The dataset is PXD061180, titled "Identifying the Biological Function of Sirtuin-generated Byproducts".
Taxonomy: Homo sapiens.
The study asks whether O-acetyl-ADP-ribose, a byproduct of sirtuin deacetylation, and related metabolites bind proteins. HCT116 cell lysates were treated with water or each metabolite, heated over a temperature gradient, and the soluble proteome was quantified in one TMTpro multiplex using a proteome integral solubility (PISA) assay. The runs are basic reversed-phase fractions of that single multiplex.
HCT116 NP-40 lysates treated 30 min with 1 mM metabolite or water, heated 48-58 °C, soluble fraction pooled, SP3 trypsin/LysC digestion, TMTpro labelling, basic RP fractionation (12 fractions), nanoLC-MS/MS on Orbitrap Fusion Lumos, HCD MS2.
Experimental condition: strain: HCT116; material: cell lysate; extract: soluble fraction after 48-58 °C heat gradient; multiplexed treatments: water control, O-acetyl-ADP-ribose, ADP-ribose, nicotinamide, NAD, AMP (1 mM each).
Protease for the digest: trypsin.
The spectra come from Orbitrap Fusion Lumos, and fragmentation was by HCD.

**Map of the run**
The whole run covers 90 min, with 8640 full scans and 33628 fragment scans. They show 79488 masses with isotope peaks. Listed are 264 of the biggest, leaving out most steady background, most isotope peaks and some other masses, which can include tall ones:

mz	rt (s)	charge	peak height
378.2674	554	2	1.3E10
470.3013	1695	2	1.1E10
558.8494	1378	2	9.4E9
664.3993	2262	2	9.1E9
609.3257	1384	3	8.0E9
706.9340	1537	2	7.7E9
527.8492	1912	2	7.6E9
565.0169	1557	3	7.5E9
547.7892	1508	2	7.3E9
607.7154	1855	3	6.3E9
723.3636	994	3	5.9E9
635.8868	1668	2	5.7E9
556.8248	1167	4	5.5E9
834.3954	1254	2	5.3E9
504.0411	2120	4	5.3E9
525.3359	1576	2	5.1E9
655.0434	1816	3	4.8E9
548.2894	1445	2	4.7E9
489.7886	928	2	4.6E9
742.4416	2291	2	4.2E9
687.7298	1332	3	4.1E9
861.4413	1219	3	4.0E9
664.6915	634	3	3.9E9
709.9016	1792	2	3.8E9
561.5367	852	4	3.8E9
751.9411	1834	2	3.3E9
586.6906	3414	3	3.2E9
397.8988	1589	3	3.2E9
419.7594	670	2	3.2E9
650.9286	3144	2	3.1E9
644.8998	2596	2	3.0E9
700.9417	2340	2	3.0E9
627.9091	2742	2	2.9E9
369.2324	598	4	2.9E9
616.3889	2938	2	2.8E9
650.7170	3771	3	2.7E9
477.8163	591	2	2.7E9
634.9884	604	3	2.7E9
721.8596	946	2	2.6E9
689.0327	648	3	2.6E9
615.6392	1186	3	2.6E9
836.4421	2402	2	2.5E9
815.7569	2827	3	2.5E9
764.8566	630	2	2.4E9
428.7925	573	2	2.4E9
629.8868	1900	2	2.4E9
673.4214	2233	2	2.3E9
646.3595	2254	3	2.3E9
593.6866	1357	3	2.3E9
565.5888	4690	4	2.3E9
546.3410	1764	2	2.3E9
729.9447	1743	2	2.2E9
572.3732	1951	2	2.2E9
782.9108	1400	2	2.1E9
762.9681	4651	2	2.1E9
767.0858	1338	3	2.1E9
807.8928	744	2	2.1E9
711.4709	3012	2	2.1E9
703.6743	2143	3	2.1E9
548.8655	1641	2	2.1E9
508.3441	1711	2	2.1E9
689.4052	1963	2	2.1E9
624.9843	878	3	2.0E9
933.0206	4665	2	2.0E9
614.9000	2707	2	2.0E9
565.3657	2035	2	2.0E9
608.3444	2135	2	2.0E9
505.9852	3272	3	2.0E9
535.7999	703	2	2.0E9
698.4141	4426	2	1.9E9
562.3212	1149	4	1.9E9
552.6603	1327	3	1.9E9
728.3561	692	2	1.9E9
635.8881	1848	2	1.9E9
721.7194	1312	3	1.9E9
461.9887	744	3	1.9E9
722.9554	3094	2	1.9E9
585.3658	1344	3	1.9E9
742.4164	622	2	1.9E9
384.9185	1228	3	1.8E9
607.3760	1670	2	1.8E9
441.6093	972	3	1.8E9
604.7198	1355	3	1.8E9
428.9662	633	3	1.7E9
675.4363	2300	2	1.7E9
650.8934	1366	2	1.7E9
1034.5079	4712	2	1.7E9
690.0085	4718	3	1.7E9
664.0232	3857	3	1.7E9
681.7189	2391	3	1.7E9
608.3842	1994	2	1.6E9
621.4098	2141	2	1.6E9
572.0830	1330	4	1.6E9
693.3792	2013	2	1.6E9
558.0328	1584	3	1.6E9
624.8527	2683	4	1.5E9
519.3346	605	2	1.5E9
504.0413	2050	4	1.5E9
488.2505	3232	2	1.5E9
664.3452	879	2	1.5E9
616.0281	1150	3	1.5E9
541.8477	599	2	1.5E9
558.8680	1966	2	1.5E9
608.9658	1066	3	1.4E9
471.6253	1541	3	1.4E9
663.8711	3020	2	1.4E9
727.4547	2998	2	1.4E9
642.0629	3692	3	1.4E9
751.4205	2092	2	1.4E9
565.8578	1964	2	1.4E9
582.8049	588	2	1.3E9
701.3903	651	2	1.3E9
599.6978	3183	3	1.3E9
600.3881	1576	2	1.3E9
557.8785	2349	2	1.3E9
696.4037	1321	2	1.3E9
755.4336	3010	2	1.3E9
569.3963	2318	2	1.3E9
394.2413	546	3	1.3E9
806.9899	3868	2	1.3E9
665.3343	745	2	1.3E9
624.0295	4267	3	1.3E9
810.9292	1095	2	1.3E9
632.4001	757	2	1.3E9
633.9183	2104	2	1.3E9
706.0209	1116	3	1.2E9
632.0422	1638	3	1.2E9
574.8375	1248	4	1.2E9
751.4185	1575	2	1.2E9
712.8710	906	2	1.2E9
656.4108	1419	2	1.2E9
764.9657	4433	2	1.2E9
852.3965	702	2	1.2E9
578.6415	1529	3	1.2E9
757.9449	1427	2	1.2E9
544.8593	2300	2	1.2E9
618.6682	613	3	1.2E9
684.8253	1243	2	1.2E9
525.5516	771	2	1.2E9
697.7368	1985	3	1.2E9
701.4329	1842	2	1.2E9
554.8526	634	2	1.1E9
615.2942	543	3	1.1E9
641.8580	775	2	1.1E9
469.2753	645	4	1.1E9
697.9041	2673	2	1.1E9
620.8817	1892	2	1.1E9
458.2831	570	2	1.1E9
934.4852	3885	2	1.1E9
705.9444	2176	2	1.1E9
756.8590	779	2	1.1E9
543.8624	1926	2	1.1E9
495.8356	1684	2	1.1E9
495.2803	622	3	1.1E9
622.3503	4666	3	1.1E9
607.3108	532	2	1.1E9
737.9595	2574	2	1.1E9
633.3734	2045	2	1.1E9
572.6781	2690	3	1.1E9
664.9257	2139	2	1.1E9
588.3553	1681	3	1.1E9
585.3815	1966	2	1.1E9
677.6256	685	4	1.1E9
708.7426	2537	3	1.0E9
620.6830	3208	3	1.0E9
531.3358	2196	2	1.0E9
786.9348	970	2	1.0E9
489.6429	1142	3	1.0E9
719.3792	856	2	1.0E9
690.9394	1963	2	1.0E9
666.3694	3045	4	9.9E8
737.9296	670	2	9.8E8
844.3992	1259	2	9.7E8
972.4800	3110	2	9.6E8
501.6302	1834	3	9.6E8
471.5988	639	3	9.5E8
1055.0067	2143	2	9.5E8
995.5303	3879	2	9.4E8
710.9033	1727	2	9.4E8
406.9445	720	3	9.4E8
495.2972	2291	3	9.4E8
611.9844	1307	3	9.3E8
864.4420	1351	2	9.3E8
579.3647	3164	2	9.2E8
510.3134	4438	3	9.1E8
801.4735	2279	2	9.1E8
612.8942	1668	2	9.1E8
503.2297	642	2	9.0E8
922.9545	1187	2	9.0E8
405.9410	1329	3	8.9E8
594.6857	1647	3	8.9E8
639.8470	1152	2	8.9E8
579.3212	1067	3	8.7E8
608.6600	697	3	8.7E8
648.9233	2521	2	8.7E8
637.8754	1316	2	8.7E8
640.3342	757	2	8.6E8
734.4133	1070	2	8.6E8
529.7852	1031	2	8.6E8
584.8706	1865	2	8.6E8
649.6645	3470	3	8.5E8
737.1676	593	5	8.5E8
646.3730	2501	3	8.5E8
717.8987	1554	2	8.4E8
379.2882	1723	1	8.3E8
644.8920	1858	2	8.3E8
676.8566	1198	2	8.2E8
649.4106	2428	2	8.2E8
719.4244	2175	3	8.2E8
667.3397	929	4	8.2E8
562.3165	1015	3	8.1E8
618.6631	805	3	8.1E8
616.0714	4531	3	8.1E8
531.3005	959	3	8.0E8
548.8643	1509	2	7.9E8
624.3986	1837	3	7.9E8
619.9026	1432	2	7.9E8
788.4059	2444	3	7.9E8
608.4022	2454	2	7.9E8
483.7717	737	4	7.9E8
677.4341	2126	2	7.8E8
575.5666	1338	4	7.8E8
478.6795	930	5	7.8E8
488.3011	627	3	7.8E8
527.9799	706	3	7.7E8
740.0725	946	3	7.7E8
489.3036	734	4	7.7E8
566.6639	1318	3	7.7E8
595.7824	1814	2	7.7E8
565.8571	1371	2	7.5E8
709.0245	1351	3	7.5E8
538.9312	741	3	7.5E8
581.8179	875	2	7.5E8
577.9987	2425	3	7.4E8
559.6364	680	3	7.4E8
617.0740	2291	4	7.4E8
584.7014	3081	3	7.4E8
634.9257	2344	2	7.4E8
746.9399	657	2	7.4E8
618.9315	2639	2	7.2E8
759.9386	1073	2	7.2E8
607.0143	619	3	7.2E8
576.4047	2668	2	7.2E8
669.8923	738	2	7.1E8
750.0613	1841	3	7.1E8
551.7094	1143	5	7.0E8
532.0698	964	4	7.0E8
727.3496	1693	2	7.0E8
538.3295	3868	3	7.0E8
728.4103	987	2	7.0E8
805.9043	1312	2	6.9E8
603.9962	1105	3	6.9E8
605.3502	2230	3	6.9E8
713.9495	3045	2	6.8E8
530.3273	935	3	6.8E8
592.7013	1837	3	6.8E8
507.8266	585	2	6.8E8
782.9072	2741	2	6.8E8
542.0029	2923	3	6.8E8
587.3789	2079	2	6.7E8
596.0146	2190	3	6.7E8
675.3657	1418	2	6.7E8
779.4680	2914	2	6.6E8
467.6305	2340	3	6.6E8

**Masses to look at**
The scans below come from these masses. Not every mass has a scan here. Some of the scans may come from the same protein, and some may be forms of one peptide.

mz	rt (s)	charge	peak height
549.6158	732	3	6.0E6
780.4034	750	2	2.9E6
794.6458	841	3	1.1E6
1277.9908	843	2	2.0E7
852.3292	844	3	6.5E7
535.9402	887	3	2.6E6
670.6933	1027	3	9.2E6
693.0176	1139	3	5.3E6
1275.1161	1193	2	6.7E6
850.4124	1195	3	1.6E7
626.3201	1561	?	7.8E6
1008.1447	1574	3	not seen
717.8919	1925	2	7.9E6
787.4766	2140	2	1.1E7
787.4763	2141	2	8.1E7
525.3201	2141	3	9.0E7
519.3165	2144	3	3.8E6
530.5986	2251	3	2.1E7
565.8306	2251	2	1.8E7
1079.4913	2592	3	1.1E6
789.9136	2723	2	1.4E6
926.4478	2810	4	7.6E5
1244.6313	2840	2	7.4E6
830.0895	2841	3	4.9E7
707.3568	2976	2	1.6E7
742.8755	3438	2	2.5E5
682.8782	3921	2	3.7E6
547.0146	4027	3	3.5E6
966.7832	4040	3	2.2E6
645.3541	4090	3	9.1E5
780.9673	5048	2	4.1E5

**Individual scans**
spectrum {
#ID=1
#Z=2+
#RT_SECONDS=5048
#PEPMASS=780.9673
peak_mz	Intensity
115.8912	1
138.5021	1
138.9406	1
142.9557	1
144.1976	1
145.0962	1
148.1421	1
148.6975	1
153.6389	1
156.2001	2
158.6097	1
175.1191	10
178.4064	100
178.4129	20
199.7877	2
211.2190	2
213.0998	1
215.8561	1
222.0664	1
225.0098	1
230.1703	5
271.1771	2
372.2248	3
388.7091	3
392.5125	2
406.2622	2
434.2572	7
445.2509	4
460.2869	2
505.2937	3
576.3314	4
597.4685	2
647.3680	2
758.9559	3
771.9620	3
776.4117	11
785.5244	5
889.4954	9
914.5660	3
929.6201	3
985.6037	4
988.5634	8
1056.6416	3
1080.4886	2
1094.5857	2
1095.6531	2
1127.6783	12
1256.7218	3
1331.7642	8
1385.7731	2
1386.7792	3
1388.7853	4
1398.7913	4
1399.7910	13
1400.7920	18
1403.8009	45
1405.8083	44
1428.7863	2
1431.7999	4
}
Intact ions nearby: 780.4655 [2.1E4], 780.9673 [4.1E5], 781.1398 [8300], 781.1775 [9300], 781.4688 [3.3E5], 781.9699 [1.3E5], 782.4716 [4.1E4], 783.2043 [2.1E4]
Best candidate: [+304.2071]-EAAAEIVLATLR
Estimated probability: 99%
Close rivals: none
Labelled peaks: y(1) at 175.1191 | y(2)-NH3 at 271.1771 | y(3)-NH3 at 372.2248 | a(1) at 406.2622 | b(1) at 434.2572 | y(4) at 460.2869 | b(2) at 505.2937 | b(3) at 576.3314 | b(4) at 647.3680 | prec-H2O(2+) at 771.9620 | b(5) at 776.4117 | y(7) at 785.5244 | b(6) at 889.4954 | y(8) at 914.5660 | y(9) at 985.6037 | b(7) at 988.5634 | y(10) at 1056.6416 | y(11) at 1127.6783

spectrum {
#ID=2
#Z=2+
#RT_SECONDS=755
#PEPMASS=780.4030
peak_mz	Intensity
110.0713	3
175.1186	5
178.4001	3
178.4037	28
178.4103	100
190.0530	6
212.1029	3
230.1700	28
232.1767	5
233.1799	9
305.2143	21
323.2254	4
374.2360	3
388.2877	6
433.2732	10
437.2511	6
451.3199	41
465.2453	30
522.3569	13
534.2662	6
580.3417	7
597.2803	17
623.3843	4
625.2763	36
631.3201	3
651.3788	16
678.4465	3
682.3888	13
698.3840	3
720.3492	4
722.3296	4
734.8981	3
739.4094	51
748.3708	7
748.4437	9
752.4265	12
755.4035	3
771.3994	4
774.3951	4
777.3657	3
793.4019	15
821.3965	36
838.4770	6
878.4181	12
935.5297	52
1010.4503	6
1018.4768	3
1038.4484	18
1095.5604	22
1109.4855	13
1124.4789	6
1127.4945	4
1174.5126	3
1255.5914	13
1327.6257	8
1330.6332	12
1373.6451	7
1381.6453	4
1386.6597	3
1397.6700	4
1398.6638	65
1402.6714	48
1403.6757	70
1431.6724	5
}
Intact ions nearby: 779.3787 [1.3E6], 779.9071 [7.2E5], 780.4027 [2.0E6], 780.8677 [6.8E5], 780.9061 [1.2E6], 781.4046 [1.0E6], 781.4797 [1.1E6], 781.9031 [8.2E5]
Best candidate: [+304.2071]-C[+57.0215]C[+57.0215]PVGC[+57.0215]AK[+304.2071]
Estimated probability: 99%
Close rivals: none
Labelled peaks: tag ion at 305.2143 | a(1) at 437.2511 | y(1) at 451.3199 | b(1) at 465.2453 | y(2) at 522.3569 | a(2) at 597.2803 | b(2) at 625.2763 | y(3) at 682.3888 | b(3) at 722.3296 | y(4) at 739.4094 | prec-H2O(2+) at 771.3994 | a(4) at 793.4019 | b(4) at 821.3965 | y(5) at 838.4770 | b(5) at 878.4181 | y(6) at 935.5297 | a(6) at 1010.4503 | b(6) at 1038.4484 | y(7) at 1095.5604 | b(7) at 1109.4855

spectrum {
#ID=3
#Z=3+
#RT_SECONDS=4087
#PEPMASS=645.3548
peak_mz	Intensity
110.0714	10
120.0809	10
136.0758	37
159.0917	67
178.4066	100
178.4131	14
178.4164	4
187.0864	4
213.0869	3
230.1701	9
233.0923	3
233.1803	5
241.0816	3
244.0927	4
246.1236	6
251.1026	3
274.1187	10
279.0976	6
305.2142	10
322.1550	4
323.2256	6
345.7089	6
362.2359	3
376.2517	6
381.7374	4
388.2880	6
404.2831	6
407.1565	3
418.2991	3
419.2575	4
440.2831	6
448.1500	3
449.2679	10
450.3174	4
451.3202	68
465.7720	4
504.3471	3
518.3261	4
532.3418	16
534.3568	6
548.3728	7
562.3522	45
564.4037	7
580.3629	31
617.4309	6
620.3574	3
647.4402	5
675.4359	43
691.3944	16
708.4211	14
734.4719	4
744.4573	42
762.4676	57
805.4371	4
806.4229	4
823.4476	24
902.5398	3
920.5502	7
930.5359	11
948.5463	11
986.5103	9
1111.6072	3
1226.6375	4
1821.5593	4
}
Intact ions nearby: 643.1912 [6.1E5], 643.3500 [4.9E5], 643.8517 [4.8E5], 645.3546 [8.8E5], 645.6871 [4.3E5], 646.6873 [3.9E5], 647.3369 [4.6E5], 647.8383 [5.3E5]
Best candidate: [+304.2071]-GSLLSWYDQEK[+304.2071]
Estimated probability: 99%
Close rivals: none
Labelled peaks: imm. Y at 136.0758 | imm. W at 159.0917 | DQ internal at 244.0927 | SW-CO internal at 246.1236 | YD-CO internal at 251.1026 | SW internal at 274.1187 | YD internal at 279.0976 | tag ion at 305.2142 | y(3)-H2O(2+) at 345.7089 | b(1) at 362.2359 | YDQ internal at 407.1565 | b(2) at 449.2679 | y(1) at 451.3202 | a(3) at 534.3568 | b(3) at 562.3522 | y(2) at 580.3629 | a(4) at 647.4402 | b(4) at 675.4359 | y(3)-NH3 at 691.3944 | y(3) at 708.4211 | a(5) at 734.4719 | b(5)-H2O at 744.4573 | b(5) at 762.4676 | y(4)-H2O at 805.4371 | y(4)-NH3 at 806.4229 | y(4) at 823.4476 | a(6) at 920.5502 | b(6)-H2O at 930.5359 | b(6) at 948.5463 | y(5) at 986.5103 | b(7) at 1111.6072 | b(8) at 1226.6375

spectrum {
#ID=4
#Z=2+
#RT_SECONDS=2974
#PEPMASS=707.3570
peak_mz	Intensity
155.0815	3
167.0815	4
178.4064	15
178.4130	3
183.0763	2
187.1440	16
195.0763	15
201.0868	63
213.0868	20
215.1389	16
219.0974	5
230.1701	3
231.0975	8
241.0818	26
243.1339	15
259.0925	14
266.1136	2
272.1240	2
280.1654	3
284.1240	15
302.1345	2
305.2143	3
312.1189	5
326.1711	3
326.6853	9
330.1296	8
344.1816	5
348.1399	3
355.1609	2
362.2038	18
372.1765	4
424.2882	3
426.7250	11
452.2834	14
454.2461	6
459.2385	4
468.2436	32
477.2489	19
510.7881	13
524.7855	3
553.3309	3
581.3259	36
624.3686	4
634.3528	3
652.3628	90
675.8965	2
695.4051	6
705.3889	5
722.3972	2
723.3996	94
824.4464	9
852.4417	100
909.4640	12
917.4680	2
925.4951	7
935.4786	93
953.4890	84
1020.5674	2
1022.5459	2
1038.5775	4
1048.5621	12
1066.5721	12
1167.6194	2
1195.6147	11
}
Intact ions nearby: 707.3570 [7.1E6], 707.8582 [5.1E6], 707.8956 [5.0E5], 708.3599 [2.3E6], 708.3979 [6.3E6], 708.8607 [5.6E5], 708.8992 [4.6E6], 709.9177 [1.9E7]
Best candidate: [+304.2071]-FEAAETLEEA
Estimated probability: 99%
Close rivals: none
Labelled peaks: TL-CO internal at 187.1440 | y(2)-H2O at 201.0868 | ET-H2O internal at 213.0868 | TL internal at 215.1389 | y(2) at 219.0974 | ET internal at 231.0975 | EE-H2O internal at 241.0818 | LE internal at 243.1339 | EE internal at 259.0925 | EAA internal at 272.1240 | AET-H2O internal at 284.1240 | AET internal at 302.1345 | tag ion at 305.2143 | ETL-H2O internal at 326.1711 | y(3)-H2O at 330.1296 | ETL internal at 344.1816 | y(3) at 348.1399 | LEE internal at 372.1765 | a(1) at 424.2882 | b(1) at 452.2834 | a(2) at 553.3309 | b(2) at 581.3259 | a(3) at 624.3686 | b(3)-H2O at 634.3528 | b(3) at 652.3628 | a(4) at 695.4051 | b(4)-H2O at 705.3889 | b(4) at 723.3996 | a(5) at 824.4464 | b(5) at 852.4417 | a(6) at 925.4951 | b(6)-H2O at 935.4786 | b(6) at 953.4890 | a(7) at 1038.5775 | b(7)-H2O at 1048.5621 | b(7) at 1066.5721 | a(8) at 1167.6194 | b(8) at 1195.6147

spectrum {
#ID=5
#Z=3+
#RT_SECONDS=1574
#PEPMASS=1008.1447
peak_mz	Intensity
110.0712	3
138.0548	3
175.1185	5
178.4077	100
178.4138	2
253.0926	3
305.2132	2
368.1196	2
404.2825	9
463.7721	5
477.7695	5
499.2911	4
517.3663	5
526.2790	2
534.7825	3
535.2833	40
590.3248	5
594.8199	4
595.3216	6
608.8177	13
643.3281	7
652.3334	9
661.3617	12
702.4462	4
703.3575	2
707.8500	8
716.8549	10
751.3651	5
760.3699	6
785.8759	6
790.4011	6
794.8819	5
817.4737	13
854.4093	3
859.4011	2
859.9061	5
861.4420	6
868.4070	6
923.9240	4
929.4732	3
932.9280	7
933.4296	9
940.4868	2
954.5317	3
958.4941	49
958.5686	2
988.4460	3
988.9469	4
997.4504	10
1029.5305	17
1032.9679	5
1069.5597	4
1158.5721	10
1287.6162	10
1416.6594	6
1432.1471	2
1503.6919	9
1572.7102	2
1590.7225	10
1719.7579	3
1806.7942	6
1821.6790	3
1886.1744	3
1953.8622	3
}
Best candidate: [+304.2071]-VIGQDHDFSESSEEEAPAEASSGALR
Estimated probability: 99%
Close rivals: none
Labelled peaks: imm. H at 110.0712 | y(1) at 175.1185 | DH internal at 253.0926 | tag ion at 305.2132 | DHD internal at 368.1196 | b(1) at 404.2825 | b(6)(2+) at 477.7695 | b(2) at 517.3663 | b(7)-H2O(2+) at 526.2790 | b(7)(2+) at 535.2833 | y(6) at 590.3248 | b(8)(2+) at 608.8177 | b(9)-H2O(2+) at 643.3281 | b(9)(2+) at 652.3334 | y(7) at 661.3617 | b(4) at 702.4462 | b(10)-H2O(2+) at 707.8500 | b(10)(2+) at 716.8549 | b(11)-H2O(2+) at 751.3651 | b(11)(2+) at 760.3699 | y(8) at 790.4011 | b(12)-H2O(2+) at 794.8819 | b(5) at 817.4737 | b(13)-H2O(2+) at 859.4011 | y(9) at 861.4420 | b(13)(2+) at 868.4070 | b(14)-H2O(2+) at 923.9240 | b(14)(2+) at 932.9280 | b(14)(2+)+i at 933.4296 | y(10)-H2O at 940.4868 | b(6) at 954.5317 | y(10) at 958.4941 | b(15)-H2O(2+) at 988.4460 | b(15)-H2O(2+)+i at 988.9469 | b(15)(2+) at 997.4504 | y(11) at 1029.5305 | b(16)(2+) at 1032.9679 | b(7) at 1069.5597 | y(12) at 1158.5721 | y(13) at 1287.6162 | y(14) at 1416.6594 | y(15) at 1503.6919 | y(16)-H2O at 1572.7102 | y(16) at 1590.7225 | y(17) at 1719.7579 | y(18) at 1806.7942 | y(19) at 1953.8622

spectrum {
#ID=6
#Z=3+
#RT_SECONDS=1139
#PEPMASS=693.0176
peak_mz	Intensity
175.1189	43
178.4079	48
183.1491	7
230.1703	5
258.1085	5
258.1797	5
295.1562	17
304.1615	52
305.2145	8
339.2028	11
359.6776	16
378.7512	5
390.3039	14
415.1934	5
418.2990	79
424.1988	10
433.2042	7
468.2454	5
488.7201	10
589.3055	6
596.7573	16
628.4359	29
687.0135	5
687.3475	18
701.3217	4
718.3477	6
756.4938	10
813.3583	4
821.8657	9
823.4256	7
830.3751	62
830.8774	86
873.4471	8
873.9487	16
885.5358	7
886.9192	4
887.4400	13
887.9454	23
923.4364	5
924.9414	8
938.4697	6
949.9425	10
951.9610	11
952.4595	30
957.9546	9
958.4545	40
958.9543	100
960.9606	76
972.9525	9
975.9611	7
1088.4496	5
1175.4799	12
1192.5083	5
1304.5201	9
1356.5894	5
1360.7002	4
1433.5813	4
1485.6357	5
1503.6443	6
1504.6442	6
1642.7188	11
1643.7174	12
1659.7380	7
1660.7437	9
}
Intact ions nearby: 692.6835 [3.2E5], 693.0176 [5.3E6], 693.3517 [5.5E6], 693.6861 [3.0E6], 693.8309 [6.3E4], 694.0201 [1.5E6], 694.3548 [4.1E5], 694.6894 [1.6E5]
Best candidate: [+304.2071]-LPLQESEEEEREER
Estimated probability: 99%
Close rivals: none
Labelled peaks: y(1) at 175.1189 | QE internal at 258.1085 | y(4)(2+) at 295.1562 | y(2) at 304.1615 | tag ion at 305.2145 | PLQ internal at 339.2028 | y(5)(2+) at 359.6776 | a(1) at 390.3039 | y(3)-H2O at 415.1934 | b(1) at 418.2990 | y(6)(2+) at 424.1988 | y(3) at 433.2042 | PLQE internal at 468.2454 | y(7)(2+) at 488.7201 | y(4) at 589.3055 | y(9)(2+) at 596.7573 | b(3) at 628.4359 | prec-H2O(3+) at 687.0135 | prec-NH3(3+) at 687.3475 | y(5)-NH3 at 701.3217 | y(5) at 718.3477 | b(4) at 756.4938 | y(13)-NH3(2+) at 821.8657 | y(13)(2+) at 830.3751 | y(13)(2+)+i at 830.8774 | b(5) at 885.5358 | b(12)(2+) at 887.4400 | b(12)(2+)+i at 887.9454 | b(13)(2+) at 951.9610 | y(8)-NH3 at 1088.4496 | y(9)-NH3 at 1175.4799 | y(9) at 1192.5083 | y(10)-NH3 at 1304.5201 | y(13)-NH3 at 1642.7188 | y(13)-NH3+i at 1643.7174 | y(13) at 1659.7380 | y(13)+i at 1660.7437

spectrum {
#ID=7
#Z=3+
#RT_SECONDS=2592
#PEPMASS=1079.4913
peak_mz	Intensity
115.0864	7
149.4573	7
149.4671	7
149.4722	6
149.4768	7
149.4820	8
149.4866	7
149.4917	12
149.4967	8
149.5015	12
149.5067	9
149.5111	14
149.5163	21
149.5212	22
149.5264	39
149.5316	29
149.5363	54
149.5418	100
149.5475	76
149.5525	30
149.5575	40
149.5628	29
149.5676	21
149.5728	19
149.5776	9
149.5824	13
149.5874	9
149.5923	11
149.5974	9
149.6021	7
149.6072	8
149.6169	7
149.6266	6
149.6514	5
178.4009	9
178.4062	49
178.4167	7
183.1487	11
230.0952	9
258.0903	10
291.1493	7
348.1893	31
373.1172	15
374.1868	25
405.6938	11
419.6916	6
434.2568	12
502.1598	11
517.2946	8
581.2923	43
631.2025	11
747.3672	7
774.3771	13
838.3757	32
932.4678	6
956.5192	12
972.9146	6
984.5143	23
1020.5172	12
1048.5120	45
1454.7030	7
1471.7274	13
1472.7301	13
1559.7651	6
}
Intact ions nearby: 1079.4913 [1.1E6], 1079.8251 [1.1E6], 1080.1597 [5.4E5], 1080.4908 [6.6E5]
Best candidate: [+304.2071]-EM[+15.9949]PC[+57.0215]PLPC[+57.0215]DEESPEAELHNHGIQIN
Estimated probability: 90%
Close rivals: none
Labelled peaks: b(1) at 434.2568 | b(2)-CH4SO at 517.2946 | b(2) at 581.2923 | b(4)-CH4SO at 774.3771 | b(4) at 838.3757 | y(8) at 932.4678 | b(6)-CH4SO at 984.5143 | a(6) at 1020.5172 | b(6) at 1048.5120 | y(13)-NH3 at 1454.7030 | y(13) at 1471.7274 | y(13)+i at 1472.7301

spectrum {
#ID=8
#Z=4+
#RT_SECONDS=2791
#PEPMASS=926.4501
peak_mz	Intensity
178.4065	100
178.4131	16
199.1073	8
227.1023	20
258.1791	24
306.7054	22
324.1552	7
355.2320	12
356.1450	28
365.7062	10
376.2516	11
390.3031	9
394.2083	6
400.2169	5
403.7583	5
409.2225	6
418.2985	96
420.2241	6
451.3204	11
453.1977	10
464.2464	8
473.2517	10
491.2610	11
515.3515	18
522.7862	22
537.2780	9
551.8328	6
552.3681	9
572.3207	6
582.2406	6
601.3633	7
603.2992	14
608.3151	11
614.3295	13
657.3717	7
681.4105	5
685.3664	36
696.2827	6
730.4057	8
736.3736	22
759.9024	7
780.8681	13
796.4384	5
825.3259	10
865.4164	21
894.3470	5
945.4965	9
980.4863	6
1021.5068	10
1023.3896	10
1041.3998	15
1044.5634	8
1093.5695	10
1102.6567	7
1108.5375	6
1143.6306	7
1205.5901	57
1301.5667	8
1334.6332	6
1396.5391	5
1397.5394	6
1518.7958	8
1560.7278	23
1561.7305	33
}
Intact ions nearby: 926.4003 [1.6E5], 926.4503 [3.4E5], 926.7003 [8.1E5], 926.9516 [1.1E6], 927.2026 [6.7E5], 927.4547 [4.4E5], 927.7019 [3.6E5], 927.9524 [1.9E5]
Best candidate: [+304.2071]-LPPPPPQAPPEEENESEPEEPSGVEGAAFQSR
Estimated probability: 90%
Close rivals: none
Labelled peaks: PPE internal at 324.1552 | PEE internal at 356.1450 | a(1) at 390.3031 | PPQA internal at 394.2083 | b(1) at 418.2985 | PPPQ internal at 420.2241 | PPEE internal at 453.1977 | PPPQA internal at 491.2610 | b(2) at 515.3515 | y(4) at 537.2780 | PPEEE internal at 582.2406 | y(12)(2+) at 603.2992 | y(5) at 608.3151 | PPPPPQ internal at 614.3295 | PPEEEN internal at 696.2827 | y(7) at 736.3736 | y(15)(2+) at 780.8681 | y(8) at 865.4164 | y(10) at 1021.5068 | b(8) at 1102.6567 | y(11) at 1108.5375 | y(12) at 1205.5901 | y(13) at 1334.6332 | y(15) at 1560.7278 | y(15)+i at 1561.7305

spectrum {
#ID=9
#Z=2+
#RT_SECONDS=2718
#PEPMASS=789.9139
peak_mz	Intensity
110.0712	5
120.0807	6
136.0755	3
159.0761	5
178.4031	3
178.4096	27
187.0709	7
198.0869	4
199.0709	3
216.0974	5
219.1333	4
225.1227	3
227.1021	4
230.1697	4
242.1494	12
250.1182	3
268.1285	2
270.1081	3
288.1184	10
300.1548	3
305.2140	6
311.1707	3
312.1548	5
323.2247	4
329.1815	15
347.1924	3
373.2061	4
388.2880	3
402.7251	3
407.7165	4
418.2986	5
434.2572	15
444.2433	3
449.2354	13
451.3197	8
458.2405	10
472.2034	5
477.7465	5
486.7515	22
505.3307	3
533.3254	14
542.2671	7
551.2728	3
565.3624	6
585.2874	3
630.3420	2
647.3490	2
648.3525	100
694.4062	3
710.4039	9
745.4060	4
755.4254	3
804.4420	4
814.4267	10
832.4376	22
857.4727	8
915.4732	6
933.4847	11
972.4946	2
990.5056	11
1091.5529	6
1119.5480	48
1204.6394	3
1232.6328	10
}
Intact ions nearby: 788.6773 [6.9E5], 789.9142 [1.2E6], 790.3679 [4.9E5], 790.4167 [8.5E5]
Best candidate: [+304.2071]-EVDPSTGELQSL
Estimated probability: 99%
Close rivals: none
Labelled peaks: TG internal at 159.0761 | GE internal at 187.0709 | QS-H2O internal at 198.0869 | QS internal at 216.0974 | y(2) at 219.1333 | LQ internal at 242.1494 | TGE-H2O internal at 270.1081 | TGE internal at 288.1184 | GEL internal at 300.1548 | tag ion at 305.2140 | VDP internal at 312.1548 | y(3)-H2O at 329.1815 | y(3) at 347.1924 | b(1) at 434.2572 | PSTGE internal at 472.2034 | a(2) at 505.3307 | b(2) at 533.3254 | PSTGEL internal at 585.2874 | b(3)-H2O at 630.3420 | b(3) at 648.3525 | b(4) at 745.4060 | a(5) at 804.4420 | b(5)-H2O at 814.4267 | b(5) at 832.4376 | b(6)-H2O at 915.4732 | b(6) at 933.4847 | b(7)-H2O at 972.4946 | b(7) at 990.5056 | a(8) at 1091.5529 | b(8) at 1119.5480 | a(9) at 1204.6394 | b(9) at 1232.6328

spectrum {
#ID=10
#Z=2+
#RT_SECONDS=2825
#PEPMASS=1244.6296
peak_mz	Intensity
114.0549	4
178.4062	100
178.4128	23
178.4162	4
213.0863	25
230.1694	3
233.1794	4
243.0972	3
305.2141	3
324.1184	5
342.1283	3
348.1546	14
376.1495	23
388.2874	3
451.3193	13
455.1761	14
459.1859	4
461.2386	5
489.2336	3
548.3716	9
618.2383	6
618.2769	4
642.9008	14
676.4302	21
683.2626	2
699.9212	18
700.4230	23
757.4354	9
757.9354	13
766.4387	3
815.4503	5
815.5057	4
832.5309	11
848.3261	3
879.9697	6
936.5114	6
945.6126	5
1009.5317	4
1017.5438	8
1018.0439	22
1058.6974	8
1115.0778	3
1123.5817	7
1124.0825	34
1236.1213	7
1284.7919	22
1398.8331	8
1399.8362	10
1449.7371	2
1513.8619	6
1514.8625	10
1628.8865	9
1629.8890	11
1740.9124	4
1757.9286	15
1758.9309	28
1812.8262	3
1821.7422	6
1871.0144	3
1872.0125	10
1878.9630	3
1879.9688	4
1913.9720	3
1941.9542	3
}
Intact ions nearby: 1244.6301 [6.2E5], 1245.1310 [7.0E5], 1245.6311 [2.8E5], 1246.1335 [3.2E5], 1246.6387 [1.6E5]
Best candidate: [+42.0106]-AEPDYIEDDNPELIRPQK[+304.2071]
Estimated probability: 99%
Close rivals: none
Labelled peaks: b(1) at 114.0549 | b(2) at 243.0972 | tag ion at 305.2141 | EPD-H2O internal at 324.1184 | EPD internal at 342.1283 | PDY internal at 376.1495 | y(1) at 451.3193 | b(4) at 455.1761 | PDYI internal at 489.2336 | b(5) at 618.2383 | PDYIE internal at 618.2769 | y(3) at 676.4302 | y(9)(2+) at 699.9212 | y(9)(2+)+i at 700.4230 | y(10)(2+) at 757.4354 | y(10)(2+)+i at 757.9354 | y(4)-NH3 at 815.5057 | y(4) at 832.5309 | y(5) at 945.6126 | y(14)(2+) at 1017.5438 | y(6) at 1058.6974 | y(16)-NH3(2+) at 1115.0778 | y(16)(2+) at 1123.5817 | prec-NH3(2+) at 1236.1213 | y(8) at 1284.7919 | y(9) at 1398.8331 | y(9)+i at 1399.8362 | y(10) at 1513.8619 | y(10)+i at 1514.8625 | y(11) at 1628.8865 | y(11)+i at 1629.8890 | y(12)-NH3 at 1740.9124 | y(12) at 1757.9286 | y(12)+i at 1758.9309 | b(15) at 1812.8262 | y(13) at 1871.0144

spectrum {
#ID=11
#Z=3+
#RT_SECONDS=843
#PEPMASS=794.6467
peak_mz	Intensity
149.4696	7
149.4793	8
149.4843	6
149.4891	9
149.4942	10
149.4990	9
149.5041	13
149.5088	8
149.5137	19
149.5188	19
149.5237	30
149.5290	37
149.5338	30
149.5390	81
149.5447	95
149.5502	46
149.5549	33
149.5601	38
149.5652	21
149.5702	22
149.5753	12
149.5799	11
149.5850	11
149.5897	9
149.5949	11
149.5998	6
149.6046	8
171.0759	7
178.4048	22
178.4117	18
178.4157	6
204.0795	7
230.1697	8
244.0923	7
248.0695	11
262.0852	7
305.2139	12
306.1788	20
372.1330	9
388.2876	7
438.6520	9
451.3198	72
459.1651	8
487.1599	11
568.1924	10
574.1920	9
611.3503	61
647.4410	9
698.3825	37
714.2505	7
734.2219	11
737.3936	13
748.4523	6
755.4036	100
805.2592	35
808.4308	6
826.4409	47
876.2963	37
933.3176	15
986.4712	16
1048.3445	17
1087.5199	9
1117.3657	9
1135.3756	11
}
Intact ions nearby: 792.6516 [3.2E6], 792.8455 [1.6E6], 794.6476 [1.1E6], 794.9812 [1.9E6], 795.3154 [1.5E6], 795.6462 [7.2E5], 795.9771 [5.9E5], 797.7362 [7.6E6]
Best candidate: DPNC[+57.0215]SC[+57.0215]AAGDSC[+57.0215]TC[+57.0215]AGSC[+57.0215]K[+304.2071]
Estimated probability: 99%
Close rivals: none
Labelled peaks: AGD internal at 244.0923 | C[+57.0215]S internal at 248.0695 | C[+57.0215]T internal at 262.0852 | tag ion at 305.2139 | y(2)(2+) at 306.1788 | PNC[+57.0215] internal at 372.1330 | y(1) at 451.3198 | a(4) at 459.1651 | b(4) at 487.1599 | b(5) at 574.1920 | y(2) at 611.3503 | y(3) at 698.3825 | b(6) at 734.2219 | y(4)-H2O at 737.3936 | y(4) at 755.4036 | b(7) at 805.2592 | y(5)-H2O at 808.4308 | y(5) at 826.4409 | b(8) at 876.2963 | b(9) at 933.3176 | y(6) at 986.4712 | b(10) at 1048.3445 | y(7) at 1087.5199 | b(11)-H2O at 1117.3657 | b(11) at 1135.3756

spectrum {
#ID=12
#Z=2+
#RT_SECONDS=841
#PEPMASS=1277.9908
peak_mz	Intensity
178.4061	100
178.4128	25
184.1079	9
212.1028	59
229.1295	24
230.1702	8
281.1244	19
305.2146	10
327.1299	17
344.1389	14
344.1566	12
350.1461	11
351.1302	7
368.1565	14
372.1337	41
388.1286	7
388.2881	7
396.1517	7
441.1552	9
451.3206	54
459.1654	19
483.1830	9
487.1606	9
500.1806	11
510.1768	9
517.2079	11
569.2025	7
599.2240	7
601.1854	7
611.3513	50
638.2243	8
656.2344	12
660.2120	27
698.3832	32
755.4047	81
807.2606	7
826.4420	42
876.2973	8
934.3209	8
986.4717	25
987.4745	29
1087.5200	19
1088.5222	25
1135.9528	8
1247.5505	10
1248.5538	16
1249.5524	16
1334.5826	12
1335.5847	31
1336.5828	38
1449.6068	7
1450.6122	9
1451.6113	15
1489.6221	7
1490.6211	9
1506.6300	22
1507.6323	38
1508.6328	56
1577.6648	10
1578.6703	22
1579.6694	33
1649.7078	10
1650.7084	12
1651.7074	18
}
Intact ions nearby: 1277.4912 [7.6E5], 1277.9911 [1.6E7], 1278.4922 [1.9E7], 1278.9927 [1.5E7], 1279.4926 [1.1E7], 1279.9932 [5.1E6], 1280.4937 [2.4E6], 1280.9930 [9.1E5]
Relative to scan 11, this peptide measures about 173.05 Da heavier. Shared peaks include scan 11's y(1), y(2), y(3), y(4), y(5), y(6) and y(7). Shifted by that mass: scan 11's b(4) to 660.2120 (b(5) here).
Best candidate: [+42.0106]-MDPNC[+57.0215]SC[+57.0215]AAGDSC[+57.0215]TC[+57.0215]AGSC[+57.0215]K[+304.2071]
Estimated probability: 99%
Close rivals: none
Labelled peaks: tag ion at 305.2146 | DPN internal at 327.1299 | PNC[+57.0215] internal at 372.1337 | y(1) at 451.3206 | PNC[+57.0215]S internal at 459.1654 | DPNC[+57.0215] internal at 487.1606 | b(4) at 500.1806 | y(2) at 611.3513 | b(5) at 660.2120 | y(3) at 698.3832 | y(4) at 755.4047 | y(5) at 826.4420 | y(6) at 986.4717 | y(6)+i at 987.4745 | y(7) at 1087.5200 | y(7)+i at 1088.5222 | y(8) at 1247.5505 | y(9) at 1334.5826 | y(10) at 1449.6068 | y(10)+i at 1450.6122 | y(10)+2i at 1451.6113 | y(11) at 1506.6300 | y(11)+i at 1507.6323 | y(11)+2i at 1508.6328 | y(12) at 1577.6648

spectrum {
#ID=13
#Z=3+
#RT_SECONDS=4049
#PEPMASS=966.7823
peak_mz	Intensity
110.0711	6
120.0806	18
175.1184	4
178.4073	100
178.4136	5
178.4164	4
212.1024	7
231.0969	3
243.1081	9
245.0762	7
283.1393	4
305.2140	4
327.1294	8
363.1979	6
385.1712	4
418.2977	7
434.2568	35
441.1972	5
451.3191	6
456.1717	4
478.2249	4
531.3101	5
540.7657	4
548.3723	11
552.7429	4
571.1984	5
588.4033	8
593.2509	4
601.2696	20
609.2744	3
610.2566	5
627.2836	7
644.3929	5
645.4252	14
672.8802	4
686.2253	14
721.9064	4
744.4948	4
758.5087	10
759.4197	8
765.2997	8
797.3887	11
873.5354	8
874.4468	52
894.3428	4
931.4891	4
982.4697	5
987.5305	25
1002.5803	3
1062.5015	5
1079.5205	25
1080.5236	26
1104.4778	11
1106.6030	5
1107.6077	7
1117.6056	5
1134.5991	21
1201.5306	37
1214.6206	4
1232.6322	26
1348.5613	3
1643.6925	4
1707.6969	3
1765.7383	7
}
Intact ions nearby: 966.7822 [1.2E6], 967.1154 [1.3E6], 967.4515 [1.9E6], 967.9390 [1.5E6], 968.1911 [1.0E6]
Best candidate: [+304.2071]-EPLDDLFPNDEDDPGQGIQQQHS
Estimated probability: 99%
Close rivals: none
Labelled peaks: imm. H at 110.0711 | imm. F at 120.0806 | y(2) at 243.1081 | PGQ internal at 283.1393 | tag ion at 305.2140 | PND internal at 327.1294 | b(1) at 434.2568 | PLDD internal at 441.1972 | PNDE internal at 456.1717 | b(2) at 531.3101 | PNDED internal at 571.1984 | y(5)-H2O at 609.2744 | y(5)-NH3 at 610.2566 | y(5) at 627.2836 | b(3) at 644.3929 | PNDEDD internal at 686.2253 | b(4) at 759.4197 | y(7) at 797.3887 | b(5) at 874.4468 | y(9) at 982.4697 | b(6) at 987.5305 | y(10)-NH3 at 1062.5015 | y(10) at 1079.5205 | y(10)+i at 1080.5236 | a(7) at 1106.6030 | a(7)+i at 1107.6077 | b(7) at 1134.5991

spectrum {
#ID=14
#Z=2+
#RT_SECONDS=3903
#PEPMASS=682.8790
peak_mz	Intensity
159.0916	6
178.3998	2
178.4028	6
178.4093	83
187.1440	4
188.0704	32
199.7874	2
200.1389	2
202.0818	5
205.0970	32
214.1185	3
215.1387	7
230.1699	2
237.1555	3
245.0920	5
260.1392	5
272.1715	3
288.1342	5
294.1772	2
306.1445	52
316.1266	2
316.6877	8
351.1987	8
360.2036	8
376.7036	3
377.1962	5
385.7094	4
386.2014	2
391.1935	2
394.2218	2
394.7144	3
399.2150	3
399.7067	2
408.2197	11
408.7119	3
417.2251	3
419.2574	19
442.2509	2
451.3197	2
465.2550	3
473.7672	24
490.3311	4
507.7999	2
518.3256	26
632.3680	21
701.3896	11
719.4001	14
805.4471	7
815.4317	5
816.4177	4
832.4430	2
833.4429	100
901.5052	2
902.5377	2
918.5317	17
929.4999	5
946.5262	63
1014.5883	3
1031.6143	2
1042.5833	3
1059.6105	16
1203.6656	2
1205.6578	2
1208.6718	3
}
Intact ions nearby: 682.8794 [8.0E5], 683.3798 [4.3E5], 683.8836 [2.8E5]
Best candidate: [+304.2071]-NVNSNLITW
Estimated probability: 99%
Close rivals: none
Labelled peaks: imm. W at 159.0916 | IT-CO internal at 187.1440 | NS internal at 202.0818 | y(1) at 205.0970 | VN internal at 214.1185 | IT internal at 215.1387 | y(2)-H2O at 288.1342 | y(2) at 306.1445 | NSN internal at 316.1266 | b(1) at 419.2574 | a(2) at 490.3311 | b(2) at 518.3256 | b(3) at 632.3680 | b(4)-H2O at 701.3896 | b(4) at 719.4001 | a(5) at 805.4471 | b(5)-H2O at 815.4317 | b(5)-NH3 at 816.4177 | b(5) at 833.4429 | a(6) at 918.5317 | b(6)-NH3 at 929.4999 | b(6) at 946.5262 | a(7) at 1031.6143 | b(7)-NH3 at 1042.5833 | b(7) at 1059.6105

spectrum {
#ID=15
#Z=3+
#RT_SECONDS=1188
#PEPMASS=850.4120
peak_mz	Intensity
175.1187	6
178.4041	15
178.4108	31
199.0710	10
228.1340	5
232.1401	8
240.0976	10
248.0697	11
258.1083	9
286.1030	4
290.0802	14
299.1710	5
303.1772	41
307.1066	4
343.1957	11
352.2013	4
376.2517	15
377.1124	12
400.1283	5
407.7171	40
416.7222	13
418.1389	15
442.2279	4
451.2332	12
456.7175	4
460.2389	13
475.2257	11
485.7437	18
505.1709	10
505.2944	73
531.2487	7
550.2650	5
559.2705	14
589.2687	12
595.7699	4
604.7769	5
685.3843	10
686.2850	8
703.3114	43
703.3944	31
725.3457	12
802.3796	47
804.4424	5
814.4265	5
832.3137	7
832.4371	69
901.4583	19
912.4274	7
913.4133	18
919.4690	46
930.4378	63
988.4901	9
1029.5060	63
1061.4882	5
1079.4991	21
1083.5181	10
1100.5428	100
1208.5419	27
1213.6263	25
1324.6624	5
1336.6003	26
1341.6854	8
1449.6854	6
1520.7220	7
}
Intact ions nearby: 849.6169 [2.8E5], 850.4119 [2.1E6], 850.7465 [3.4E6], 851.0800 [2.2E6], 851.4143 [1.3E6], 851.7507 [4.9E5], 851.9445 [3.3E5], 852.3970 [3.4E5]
Best candidate: [+304.2071]-AEPTESC[+57.0215]EQIAVQVNNGDAGR
Estimated probability: 99%
Close rivals: none
Labelled peaks: y(1) at 175.1187 | VQ internal at 228.1340 | y(2) at 232.1401 | EQ-H2O internal at 240.0976 | SC[+57.0215] internal at 248.0697 | EQ internal at 258.1083 | C[+57.0215]E internal at 290.0802 | AVQ internal at 299.1710 | y(3) at 303.1772 | b(1) at 376.2517 | ESC[+57.0215] internal at 377.1124 | C[+57.0215]EQ-H2O internal at 400.1283 | C[+57.0215]EQ internal at 418.1389 | EQIA internal at 442.2279 | y(9)-H2O(2+) at 456.7175 | y(5) at 475.2257 | SC[+57.0215]EQ internal at 505.1709 | b(2) at 505.2944 | y(6) at 589.2687 | b(4)-H2O at 685.3843 | y(7)-NH3 at 686.2850 | y(7) at 703.3114 | b(4) at 703.3944 | y(8) at 802.3796 | a(5) at 804.4424 | b(5)-H2O at 814.4265 | b(5) at 832.4371 | b(6)-H2O at 901.4583 | y(9)-H2O at 912.4274 | y(9)-NH3 at 913.4133 | b(6) at 919.4690 | y(9) at 930.4378 | y(10) at 1029.5060 | b(7)-H2O at 1061.4882 | b(7) at 1079.4991 | y(11)-NH3 at 1083.5181 | y(11) at 1100.5428 | b(8) at 1208.5419 | y(12) at 1213.6263 | y(13)-NH3 at 1324.6624 | b(9) at 1336.6003 | y(13) at 1341.6854 | b(10) at 1449.6854 | b(11) at 1520.7220

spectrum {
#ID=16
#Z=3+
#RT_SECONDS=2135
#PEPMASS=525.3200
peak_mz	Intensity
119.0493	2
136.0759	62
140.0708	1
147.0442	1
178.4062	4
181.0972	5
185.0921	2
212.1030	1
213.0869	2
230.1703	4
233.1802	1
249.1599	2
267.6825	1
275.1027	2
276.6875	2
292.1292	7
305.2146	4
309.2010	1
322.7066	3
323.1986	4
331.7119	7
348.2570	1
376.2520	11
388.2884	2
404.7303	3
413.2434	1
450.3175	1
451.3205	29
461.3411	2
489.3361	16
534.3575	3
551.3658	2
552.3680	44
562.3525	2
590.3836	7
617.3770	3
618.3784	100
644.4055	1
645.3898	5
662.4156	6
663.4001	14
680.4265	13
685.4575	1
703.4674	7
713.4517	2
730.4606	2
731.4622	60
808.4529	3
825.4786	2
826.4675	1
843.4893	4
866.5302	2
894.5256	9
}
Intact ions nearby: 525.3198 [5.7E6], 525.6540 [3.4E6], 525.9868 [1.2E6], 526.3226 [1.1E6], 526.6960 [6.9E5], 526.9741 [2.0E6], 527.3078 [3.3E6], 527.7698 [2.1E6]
Best candidate: [+304.2071]-ALEIYQTK[+304.2071]
Estimated probability: 99%
Close rivals: none
Labelled peaks: imm. Y at 136.0759 | y(2)-H2O(2+) at 267.6825 | y(2)(2+) at 276.6875 | YQ internal at 292.1292 | tag ion at 305.2146 | y(3)-H2O(2+) at 331.7119 | a(1) at 348.2570 | b(1) at 376.2520 | y(4)-H2O(2+) at 413.2434 | y(1) at 451.3205 | a(2) at 461.3411 | b(2) at 489.3361 | y(2)-H2O at 534.3575 | y(2) at 552.3680 | a(3) at 590.3836 | b(3) at 618.3784 | y(3)-H2O at 662.4156 | y(3)-NH3 at 663.4001 | y(3) at 680.4265 | a(4) at 703.4674 | b(4)-H2O at 713.4517 | b(4) at 731.4622 | y(4)-H2O at 825.4786 | y(4)-NH3 at 826.4675 | y(4) at 843.4893 | a(5) at 866.5302 | b(5) at 894.5256

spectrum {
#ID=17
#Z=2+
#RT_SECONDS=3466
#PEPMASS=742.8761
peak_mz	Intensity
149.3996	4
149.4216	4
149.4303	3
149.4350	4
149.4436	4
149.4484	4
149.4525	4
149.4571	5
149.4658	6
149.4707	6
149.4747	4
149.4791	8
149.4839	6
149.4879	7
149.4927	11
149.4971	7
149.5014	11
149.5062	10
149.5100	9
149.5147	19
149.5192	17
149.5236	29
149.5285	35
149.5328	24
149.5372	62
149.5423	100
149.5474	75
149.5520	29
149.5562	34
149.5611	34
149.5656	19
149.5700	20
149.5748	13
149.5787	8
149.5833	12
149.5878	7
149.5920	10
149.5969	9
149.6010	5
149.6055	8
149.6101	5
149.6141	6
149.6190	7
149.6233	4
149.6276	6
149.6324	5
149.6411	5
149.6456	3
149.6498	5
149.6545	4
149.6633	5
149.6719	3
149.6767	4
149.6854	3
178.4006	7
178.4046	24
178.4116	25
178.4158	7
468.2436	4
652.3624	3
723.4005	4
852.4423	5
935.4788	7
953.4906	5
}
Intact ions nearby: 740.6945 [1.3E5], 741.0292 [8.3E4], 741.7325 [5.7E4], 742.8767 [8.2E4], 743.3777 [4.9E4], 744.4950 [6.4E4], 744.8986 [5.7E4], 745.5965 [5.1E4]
Compared with scan 4, the neutral mass is about 71.04 Da heavier. The peaks in common include scan 4's b(3), b(4), b(5) and b(6).
Best candidate: [+304.2071]-FEAAETLEEAA
Estimated probability: 55%
Close rivals: none
Labelled peaks: b(3) at 652.3624 | b(4) at 723.4005 | b(5) at 852.4423 | b(6)-H2O at 935.4788 | b(6) at 953.4906

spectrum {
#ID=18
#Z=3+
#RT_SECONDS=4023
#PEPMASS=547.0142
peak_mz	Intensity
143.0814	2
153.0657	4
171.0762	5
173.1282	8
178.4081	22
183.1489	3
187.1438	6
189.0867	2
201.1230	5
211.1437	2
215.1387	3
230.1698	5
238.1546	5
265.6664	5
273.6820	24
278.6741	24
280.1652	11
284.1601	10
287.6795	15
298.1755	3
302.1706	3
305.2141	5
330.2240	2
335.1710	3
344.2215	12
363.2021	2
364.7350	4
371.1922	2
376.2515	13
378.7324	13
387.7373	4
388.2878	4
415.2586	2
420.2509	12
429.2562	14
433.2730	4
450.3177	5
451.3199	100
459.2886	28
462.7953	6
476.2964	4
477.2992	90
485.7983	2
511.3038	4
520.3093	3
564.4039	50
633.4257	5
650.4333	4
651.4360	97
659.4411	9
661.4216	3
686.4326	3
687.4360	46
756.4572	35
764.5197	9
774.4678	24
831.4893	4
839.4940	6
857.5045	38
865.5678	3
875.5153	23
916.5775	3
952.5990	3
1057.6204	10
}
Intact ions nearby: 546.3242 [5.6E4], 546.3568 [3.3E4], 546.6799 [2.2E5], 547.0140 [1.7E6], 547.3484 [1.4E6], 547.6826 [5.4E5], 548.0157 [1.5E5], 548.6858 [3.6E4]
Best candidate: [+304.2071]-ATPLSTLSLK[+304.2071]
Estimated probability: 99%
Close rivals: none
Labelled peaks: ST-H2O internal at 171.0762 | LS-CO internal at 173.1282 | PL-CO internal at 183.1489 | TL-CO internal at 187.1438 | ST internal at 189.0867 | LS internal at 201.1230 | PL internal at 211.1437 | TL internal at 215.1387 | PLS-H2O internal at 280.1652 | LST-H2O internal at 284.1601 | PLS internal at 298.1755 | LST internal at 302.1706 | tag ion at 305.2141 | b(1) at 376.2515 | y(1) at 451.3199 | b(2)-H2O at 459.2886 | b(2) at 477.2992 | y(2) at 564.4039 | y(3)-H2O at 633.4257 | y(3) at 651.4360 | a(4) at 659.4411 | b(4) at 687.4360 | b(5)-H2O at 756.4572 | y(4) at 764.5197 | b(5) at 774.4678 | b(6)-H2O at 857.5045 | y(5) at 865.5678 | b(6) at 875.5153 | y(6) at 952.5990 | b(8)-H2O at 1057.6204

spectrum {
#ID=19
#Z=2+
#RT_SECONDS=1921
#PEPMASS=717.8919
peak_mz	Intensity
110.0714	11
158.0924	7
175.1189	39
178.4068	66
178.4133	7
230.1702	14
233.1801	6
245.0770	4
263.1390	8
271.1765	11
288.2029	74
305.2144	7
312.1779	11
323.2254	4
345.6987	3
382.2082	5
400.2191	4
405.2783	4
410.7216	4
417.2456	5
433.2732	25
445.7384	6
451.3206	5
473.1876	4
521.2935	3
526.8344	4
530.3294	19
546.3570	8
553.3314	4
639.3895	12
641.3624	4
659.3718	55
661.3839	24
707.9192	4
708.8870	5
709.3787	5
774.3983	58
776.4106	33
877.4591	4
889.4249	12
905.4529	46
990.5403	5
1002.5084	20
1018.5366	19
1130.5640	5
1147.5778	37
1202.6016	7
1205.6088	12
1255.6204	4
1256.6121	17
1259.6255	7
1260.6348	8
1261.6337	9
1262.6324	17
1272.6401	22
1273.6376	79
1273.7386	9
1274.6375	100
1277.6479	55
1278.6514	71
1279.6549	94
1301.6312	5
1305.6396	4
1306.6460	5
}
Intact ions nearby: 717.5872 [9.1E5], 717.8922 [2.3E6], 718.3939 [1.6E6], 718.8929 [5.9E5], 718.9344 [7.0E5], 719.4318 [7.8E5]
Best candidate: [+304.2071]-QLDDEIELR
Estimated probability: 99%
Close rivals: none
Labelled peaks: y(1)-NH3 at 158.0924 | y(1) at 175.1189 | DE internal at 245.0770 | y(2)-NH3 at 271.1765 | y(2) at 288.2029 | tag ion at 305.2144 | y(3)-NH3 at 400.2191 | a(1) at 405.2783 | y(3) at 417.2456 | b(1) at 433.2732 | LDDE internal at 473.1876 | y(4) at 530.3294 | b(2) at 546.3570 | y(5)-H2O at 641.3624 | y(5) at 659.3718 | b(3) at 661.3839 | prec-H2O(2+) at 708.8870 | prec-NH3(2+) at 709.3787 | y(6) at 774.3983 | b(4) at 776.4106 | a(5) at 877.4591 | y(7) at 889.4249 | b(5) at 905.4529 | a(6) at 990.5403 | y(8) at 1002.5084 | b(6) at 1018.5366 | b(7) at 1147.5778

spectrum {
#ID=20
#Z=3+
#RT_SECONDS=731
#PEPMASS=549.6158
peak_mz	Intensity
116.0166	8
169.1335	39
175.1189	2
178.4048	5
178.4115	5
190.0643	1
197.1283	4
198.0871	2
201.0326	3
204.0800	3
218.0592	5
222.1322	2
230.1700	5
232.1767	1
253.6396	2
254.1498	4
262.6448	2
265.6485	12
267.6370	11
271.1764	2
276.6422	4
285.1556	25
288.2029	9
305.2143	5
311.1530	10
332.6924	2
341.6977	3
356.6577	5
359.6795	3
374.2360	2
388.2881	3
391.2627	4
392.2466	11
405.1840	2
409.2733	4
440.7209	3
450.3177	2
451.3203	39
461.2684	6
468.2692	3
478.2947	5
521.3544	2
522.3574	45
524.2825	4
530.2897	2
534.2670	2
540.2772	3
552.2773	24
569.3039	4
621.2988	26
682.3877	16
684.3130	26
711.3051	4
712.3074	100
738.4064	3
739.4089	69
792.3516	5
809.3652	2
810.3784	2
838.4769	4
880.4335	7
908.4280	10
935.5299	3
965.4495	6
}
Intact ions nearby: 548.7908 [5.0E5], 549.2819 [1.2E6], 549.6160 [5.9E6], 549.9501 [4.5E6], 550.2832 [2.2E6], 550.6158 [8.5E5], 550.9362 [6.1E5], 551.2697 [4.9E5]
Relative to scan 2, the neutral mass is about 87.03 Da heavier. The peaks in common include that scan's y(1), y(2), y(3), y(4), y(5) and y(6). Shifted by that mass: that scan's b(1) to 552.2773 (b(2) here), b(2) to 712.3074 (b(3) here), b(3) to 809.3652 (b(4) here), b(4) to 908.4280 (b(5) here), b(5) to 965.4495 (b(6) here).
Best candidate: [+304.2071]-SC[+57.0215]C[+57.0215]PVGC[+57.0215]AK[+304.2071]
Estimated probability: 99%
Close rivals: none
Labelled peaks: PV-CO internal at 169.1335 | GC[+57.0215]-CO internal at 190.0643 | PV internal at 197.1283 | GC[+57.0215] internal at 218.0592 | PVG internal at 254.1498 | tag ion at 305.2143 | y(3)(2+) at 341.6977 | b(1) at 392.2466 | y(1) at 451.3203 | y(6)(2+) at 468.2692 | y(2) at 522.3574 | a(2) at 524.2825 | b(2)-H2O at 534.2670 | b(2) at 552.2773 | y(3) at 682.3877 | a(3) at 684.3130 | b(3) at 712.3074 | y(4) at 739.4089 | b(4) at 809.3652 | y(5) at 838.4769 | a(5) at 880.4335 | b(5) at 908.4280 | y(6) at 935.5299 | b(6) at 965.4495

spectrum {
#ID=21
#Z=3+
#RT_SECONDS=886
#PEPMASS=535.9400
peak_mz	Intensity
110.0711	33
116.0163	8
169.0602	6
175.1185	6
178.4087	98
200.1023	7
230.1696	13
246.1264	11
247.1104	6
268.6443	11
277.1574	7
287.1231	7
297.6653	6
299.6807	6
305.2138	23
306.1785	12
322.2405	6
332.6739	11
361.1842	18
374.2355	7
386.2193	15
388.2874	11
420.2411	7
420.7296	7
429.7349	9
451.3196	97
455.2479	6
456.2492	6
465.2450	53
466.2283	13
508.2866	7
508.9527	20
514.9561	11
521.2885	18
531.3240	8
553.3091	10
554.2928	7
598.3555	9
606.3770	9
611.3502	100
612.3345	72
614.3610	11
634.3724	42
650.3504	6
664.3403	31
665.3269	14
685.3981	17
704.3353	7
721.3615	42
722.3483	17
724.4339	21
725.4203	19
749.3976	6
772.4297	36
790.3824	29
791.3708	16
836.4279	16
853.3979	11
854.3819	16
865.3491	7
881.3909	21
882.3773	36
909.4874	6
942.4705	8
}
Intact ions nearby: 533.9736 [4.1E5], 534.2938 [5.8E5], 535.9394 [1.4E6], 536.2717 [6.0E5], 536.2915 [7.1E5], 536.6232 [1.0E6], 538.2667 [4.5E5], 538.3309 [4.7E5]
Best candidate: unknown

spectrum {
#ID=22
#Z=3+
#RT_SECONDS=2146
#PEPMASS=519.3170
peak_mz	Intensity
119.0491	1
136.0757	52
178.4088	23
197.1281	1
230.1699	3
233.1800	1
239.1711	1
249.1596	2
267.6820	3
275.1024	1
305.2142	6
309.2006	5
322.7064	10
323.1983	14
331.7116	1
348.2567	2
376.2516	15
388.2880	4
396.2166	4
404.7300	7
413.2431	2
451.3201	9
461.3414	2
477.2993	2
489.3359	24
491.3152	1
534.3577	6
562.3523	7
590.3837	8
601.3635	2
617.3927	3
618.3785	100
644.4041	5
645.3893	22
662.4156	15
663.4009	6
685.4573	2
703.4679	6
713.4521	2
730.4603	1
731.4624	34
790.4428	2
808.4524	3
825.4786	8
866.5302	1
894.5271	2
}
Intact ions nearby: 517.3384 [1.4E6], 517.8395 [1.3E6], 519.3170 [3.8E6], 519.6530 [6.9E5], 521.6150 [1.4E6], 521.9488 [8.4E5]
Compared with scan 16, this peptide measures about 18.01 Da lighter. Shared peaks include that scan's b(1), b(2), b(3), b(4), b(5) and y(1). Moved by the same mass, divided by the ion's charge: that scan's y(2) to 534.3577, y(2)(2+) to 267.6820, y(3) to 662.4156, y(4) to 825.4786.
Best candidate: [+304.2071]-ALEIYQT[-18.0106]K[+304.2071]
Estimated probability: 90%
Close rivals: none
Labelled peaks: imm. Y at 136.0757 | y(2)(2+) at 267.6820 | tag ion at 305.2142 | y(3)-H2O(2+) at 322.7064 | y(3)-NH3(2+) at 323.1983 | y(3)(2+) at 331.7116 | a(1) at 348.2567 | b(1) at 376.2516 | y(4)-NH3(2+) at 404.7300 | y(4)(2+) at 413.2431 | y(1) at 451.3201 | a(2) at 461.3414 | b(2) at 489.3359 | y(2) at 534.3577 | a(3) at 590.3837 | b(3) at 618.3785 | y(3)-H2O at 644.4041 | y(3)-NH3 at 645.3893 | y(3) at 662.4156 | a(4) at 703.4679 | b(4)-H2O at 713.4521 | b(4) at 731.4624 | y(4)-NH3 at 808.4524 | y(4) at 825.4786 | a(5) at 866.5302 | b(5) at 894.5271

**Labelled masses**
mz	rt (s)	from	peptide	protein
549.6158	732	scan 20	[+304.2071]-SC[+57.0215]C[+57.0215]PVGC[+57.0215]AK[+304.2071]	MT2A (or a close relative)
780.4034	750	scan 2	[+304.2071]-C[+57.0215]C[+57.0215]PVGC[+57.0215]AK[+304.2071]	MT2A (or a close relative)
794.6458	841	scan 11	DPNC[+57.0215]SC[+57.0215]AAGDSC[+57.0215]TC[+57.0215]AGSC[+57.0215]K[+304.2071]	MT2A
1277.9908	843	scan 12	[+42.0106]-MDPNC[+57.0215]SC[+57.0215]AAGDSC[+57.0215]TC[+57.0215]AGSC[+57.0215]K[+304.2071]	MT2A
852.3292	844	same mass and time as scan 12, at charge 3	[+42.0106]-MDPNC[+57.0215]SC[+57.0215]AAGDSC[+57.0215]TC[+57.0215]AGSC[+57.0215]K[+304.2071]	MT2A
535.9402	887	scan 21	unlabelled	-
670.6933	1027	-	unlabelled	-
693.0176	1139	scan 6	[+304.2071]-LPLQESEEEEREER	SP100
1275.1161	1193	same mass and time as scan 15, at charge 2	[+304.2071]-AEPTESC[+57.0215]EQIAVQVNNGDAGR	SP100
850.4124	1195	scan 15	[+304.2071]-AEPTESC[+57.0215]EQIAVQVNNGDAGR	SP100
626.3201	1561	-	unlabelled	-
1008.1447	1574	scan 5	[+304.2071]-VIGQDHDFSESSEEEAPAEASSGALR	SP100
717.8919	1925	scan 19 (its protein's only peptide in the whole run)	[+304.2071]-QLDDEIELR	CSPP1 (rests on one peptide)
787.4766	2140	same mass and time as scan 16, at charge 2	[+304.2071]-ALEIYQTK[+304.2071]	KLC1
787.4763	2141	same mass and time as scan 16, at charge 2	[+304.2071]-ALEIYQTK[+304.2071]	KLC1
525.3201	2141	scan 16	[+304.2071]-ALEIYQTK[+304.2071]	KLC1
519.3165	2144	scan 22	[+304.2071]-ALEIYQT[-18.0106]K[+304.2071]	KLC1
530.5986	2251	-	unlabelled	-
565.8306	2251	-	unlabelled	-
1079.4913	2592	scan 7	[+304.2071]-EM[+15.9949]PC[+57.0215]PLPC[+57.0215]DEESPEAELHNHGIQIN	SP100
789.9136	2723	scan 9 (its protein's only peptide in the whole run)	[+304.2071]-EVDPSTGELQSL	SQSTM1 (rests on one peptide)
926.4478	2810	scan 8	[+304.2071]-LPPPPPQAPPEEENESEPEEPSGVEGAAFQSR	KDM1A
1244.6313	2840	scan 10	[+42.0106]-AEPDYIEDDNPELIRPQK[+304.2071]	FAM107B
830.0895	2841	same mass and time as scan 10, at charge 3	[+42.0106]-AEPDYIEDDNPELIRPQK[+304.2071]	FAM107B
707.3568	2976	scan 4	[+304.2071]-FEAAETLEEA	KLC1
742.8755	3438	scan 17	[+304.2071]-FEAAETLEEAA (uncertain)	KLC1, if the peptide is right
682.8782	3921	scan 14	[+304.2071]-NVNSNLITW	TRIP13
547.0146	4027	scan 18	[+304.2071]-ATPLSTLSLK[+304.2071]	KDM1A
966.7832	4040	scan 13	[+304.2071]-EPLDDLFPNDEDDPGQGIQQQHS	KLC1
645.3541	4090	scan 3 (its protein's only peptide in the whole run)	[+304.2071]-GSLLSWYDQEK[+304.2071]	MUTYH (rests on one peptide)
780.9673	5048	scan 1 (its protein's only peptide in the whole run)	[+304.2071]-EAAAEIVLATLR	MACROD1 (rests on one peptide)

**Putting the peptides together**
- Scans 2, 11, 12 and 20: 4 peptides of Metallothionein-2 (MT2A, P02795). These scans cover residues 1-20 and 35-43 of its 61 residues. 2 of the peptides could also come from a close relative.
- Scans 4, 13, 16 and 22: 3 peptides of Kinesin light chain 1 (KLC1, Q07866). These scans cover residues 174-196, 365-372 and 480-489 of its 573 residues. Scan 17 may belong here too.
- Scans 5, 6, 7 and 15: 4 peptides of Nuclear autoantigen Sp-100 (SP100, P23497). These scans cover residues 152-165, 242-287 and 399-424 of its 879 residues.
- Scans 8 and 18: 2 peptides of Lysine-specific histone demethylase 1A (KDM1A, O60341). These scans cover residues 151-182 and 541-550 of its 852 residues.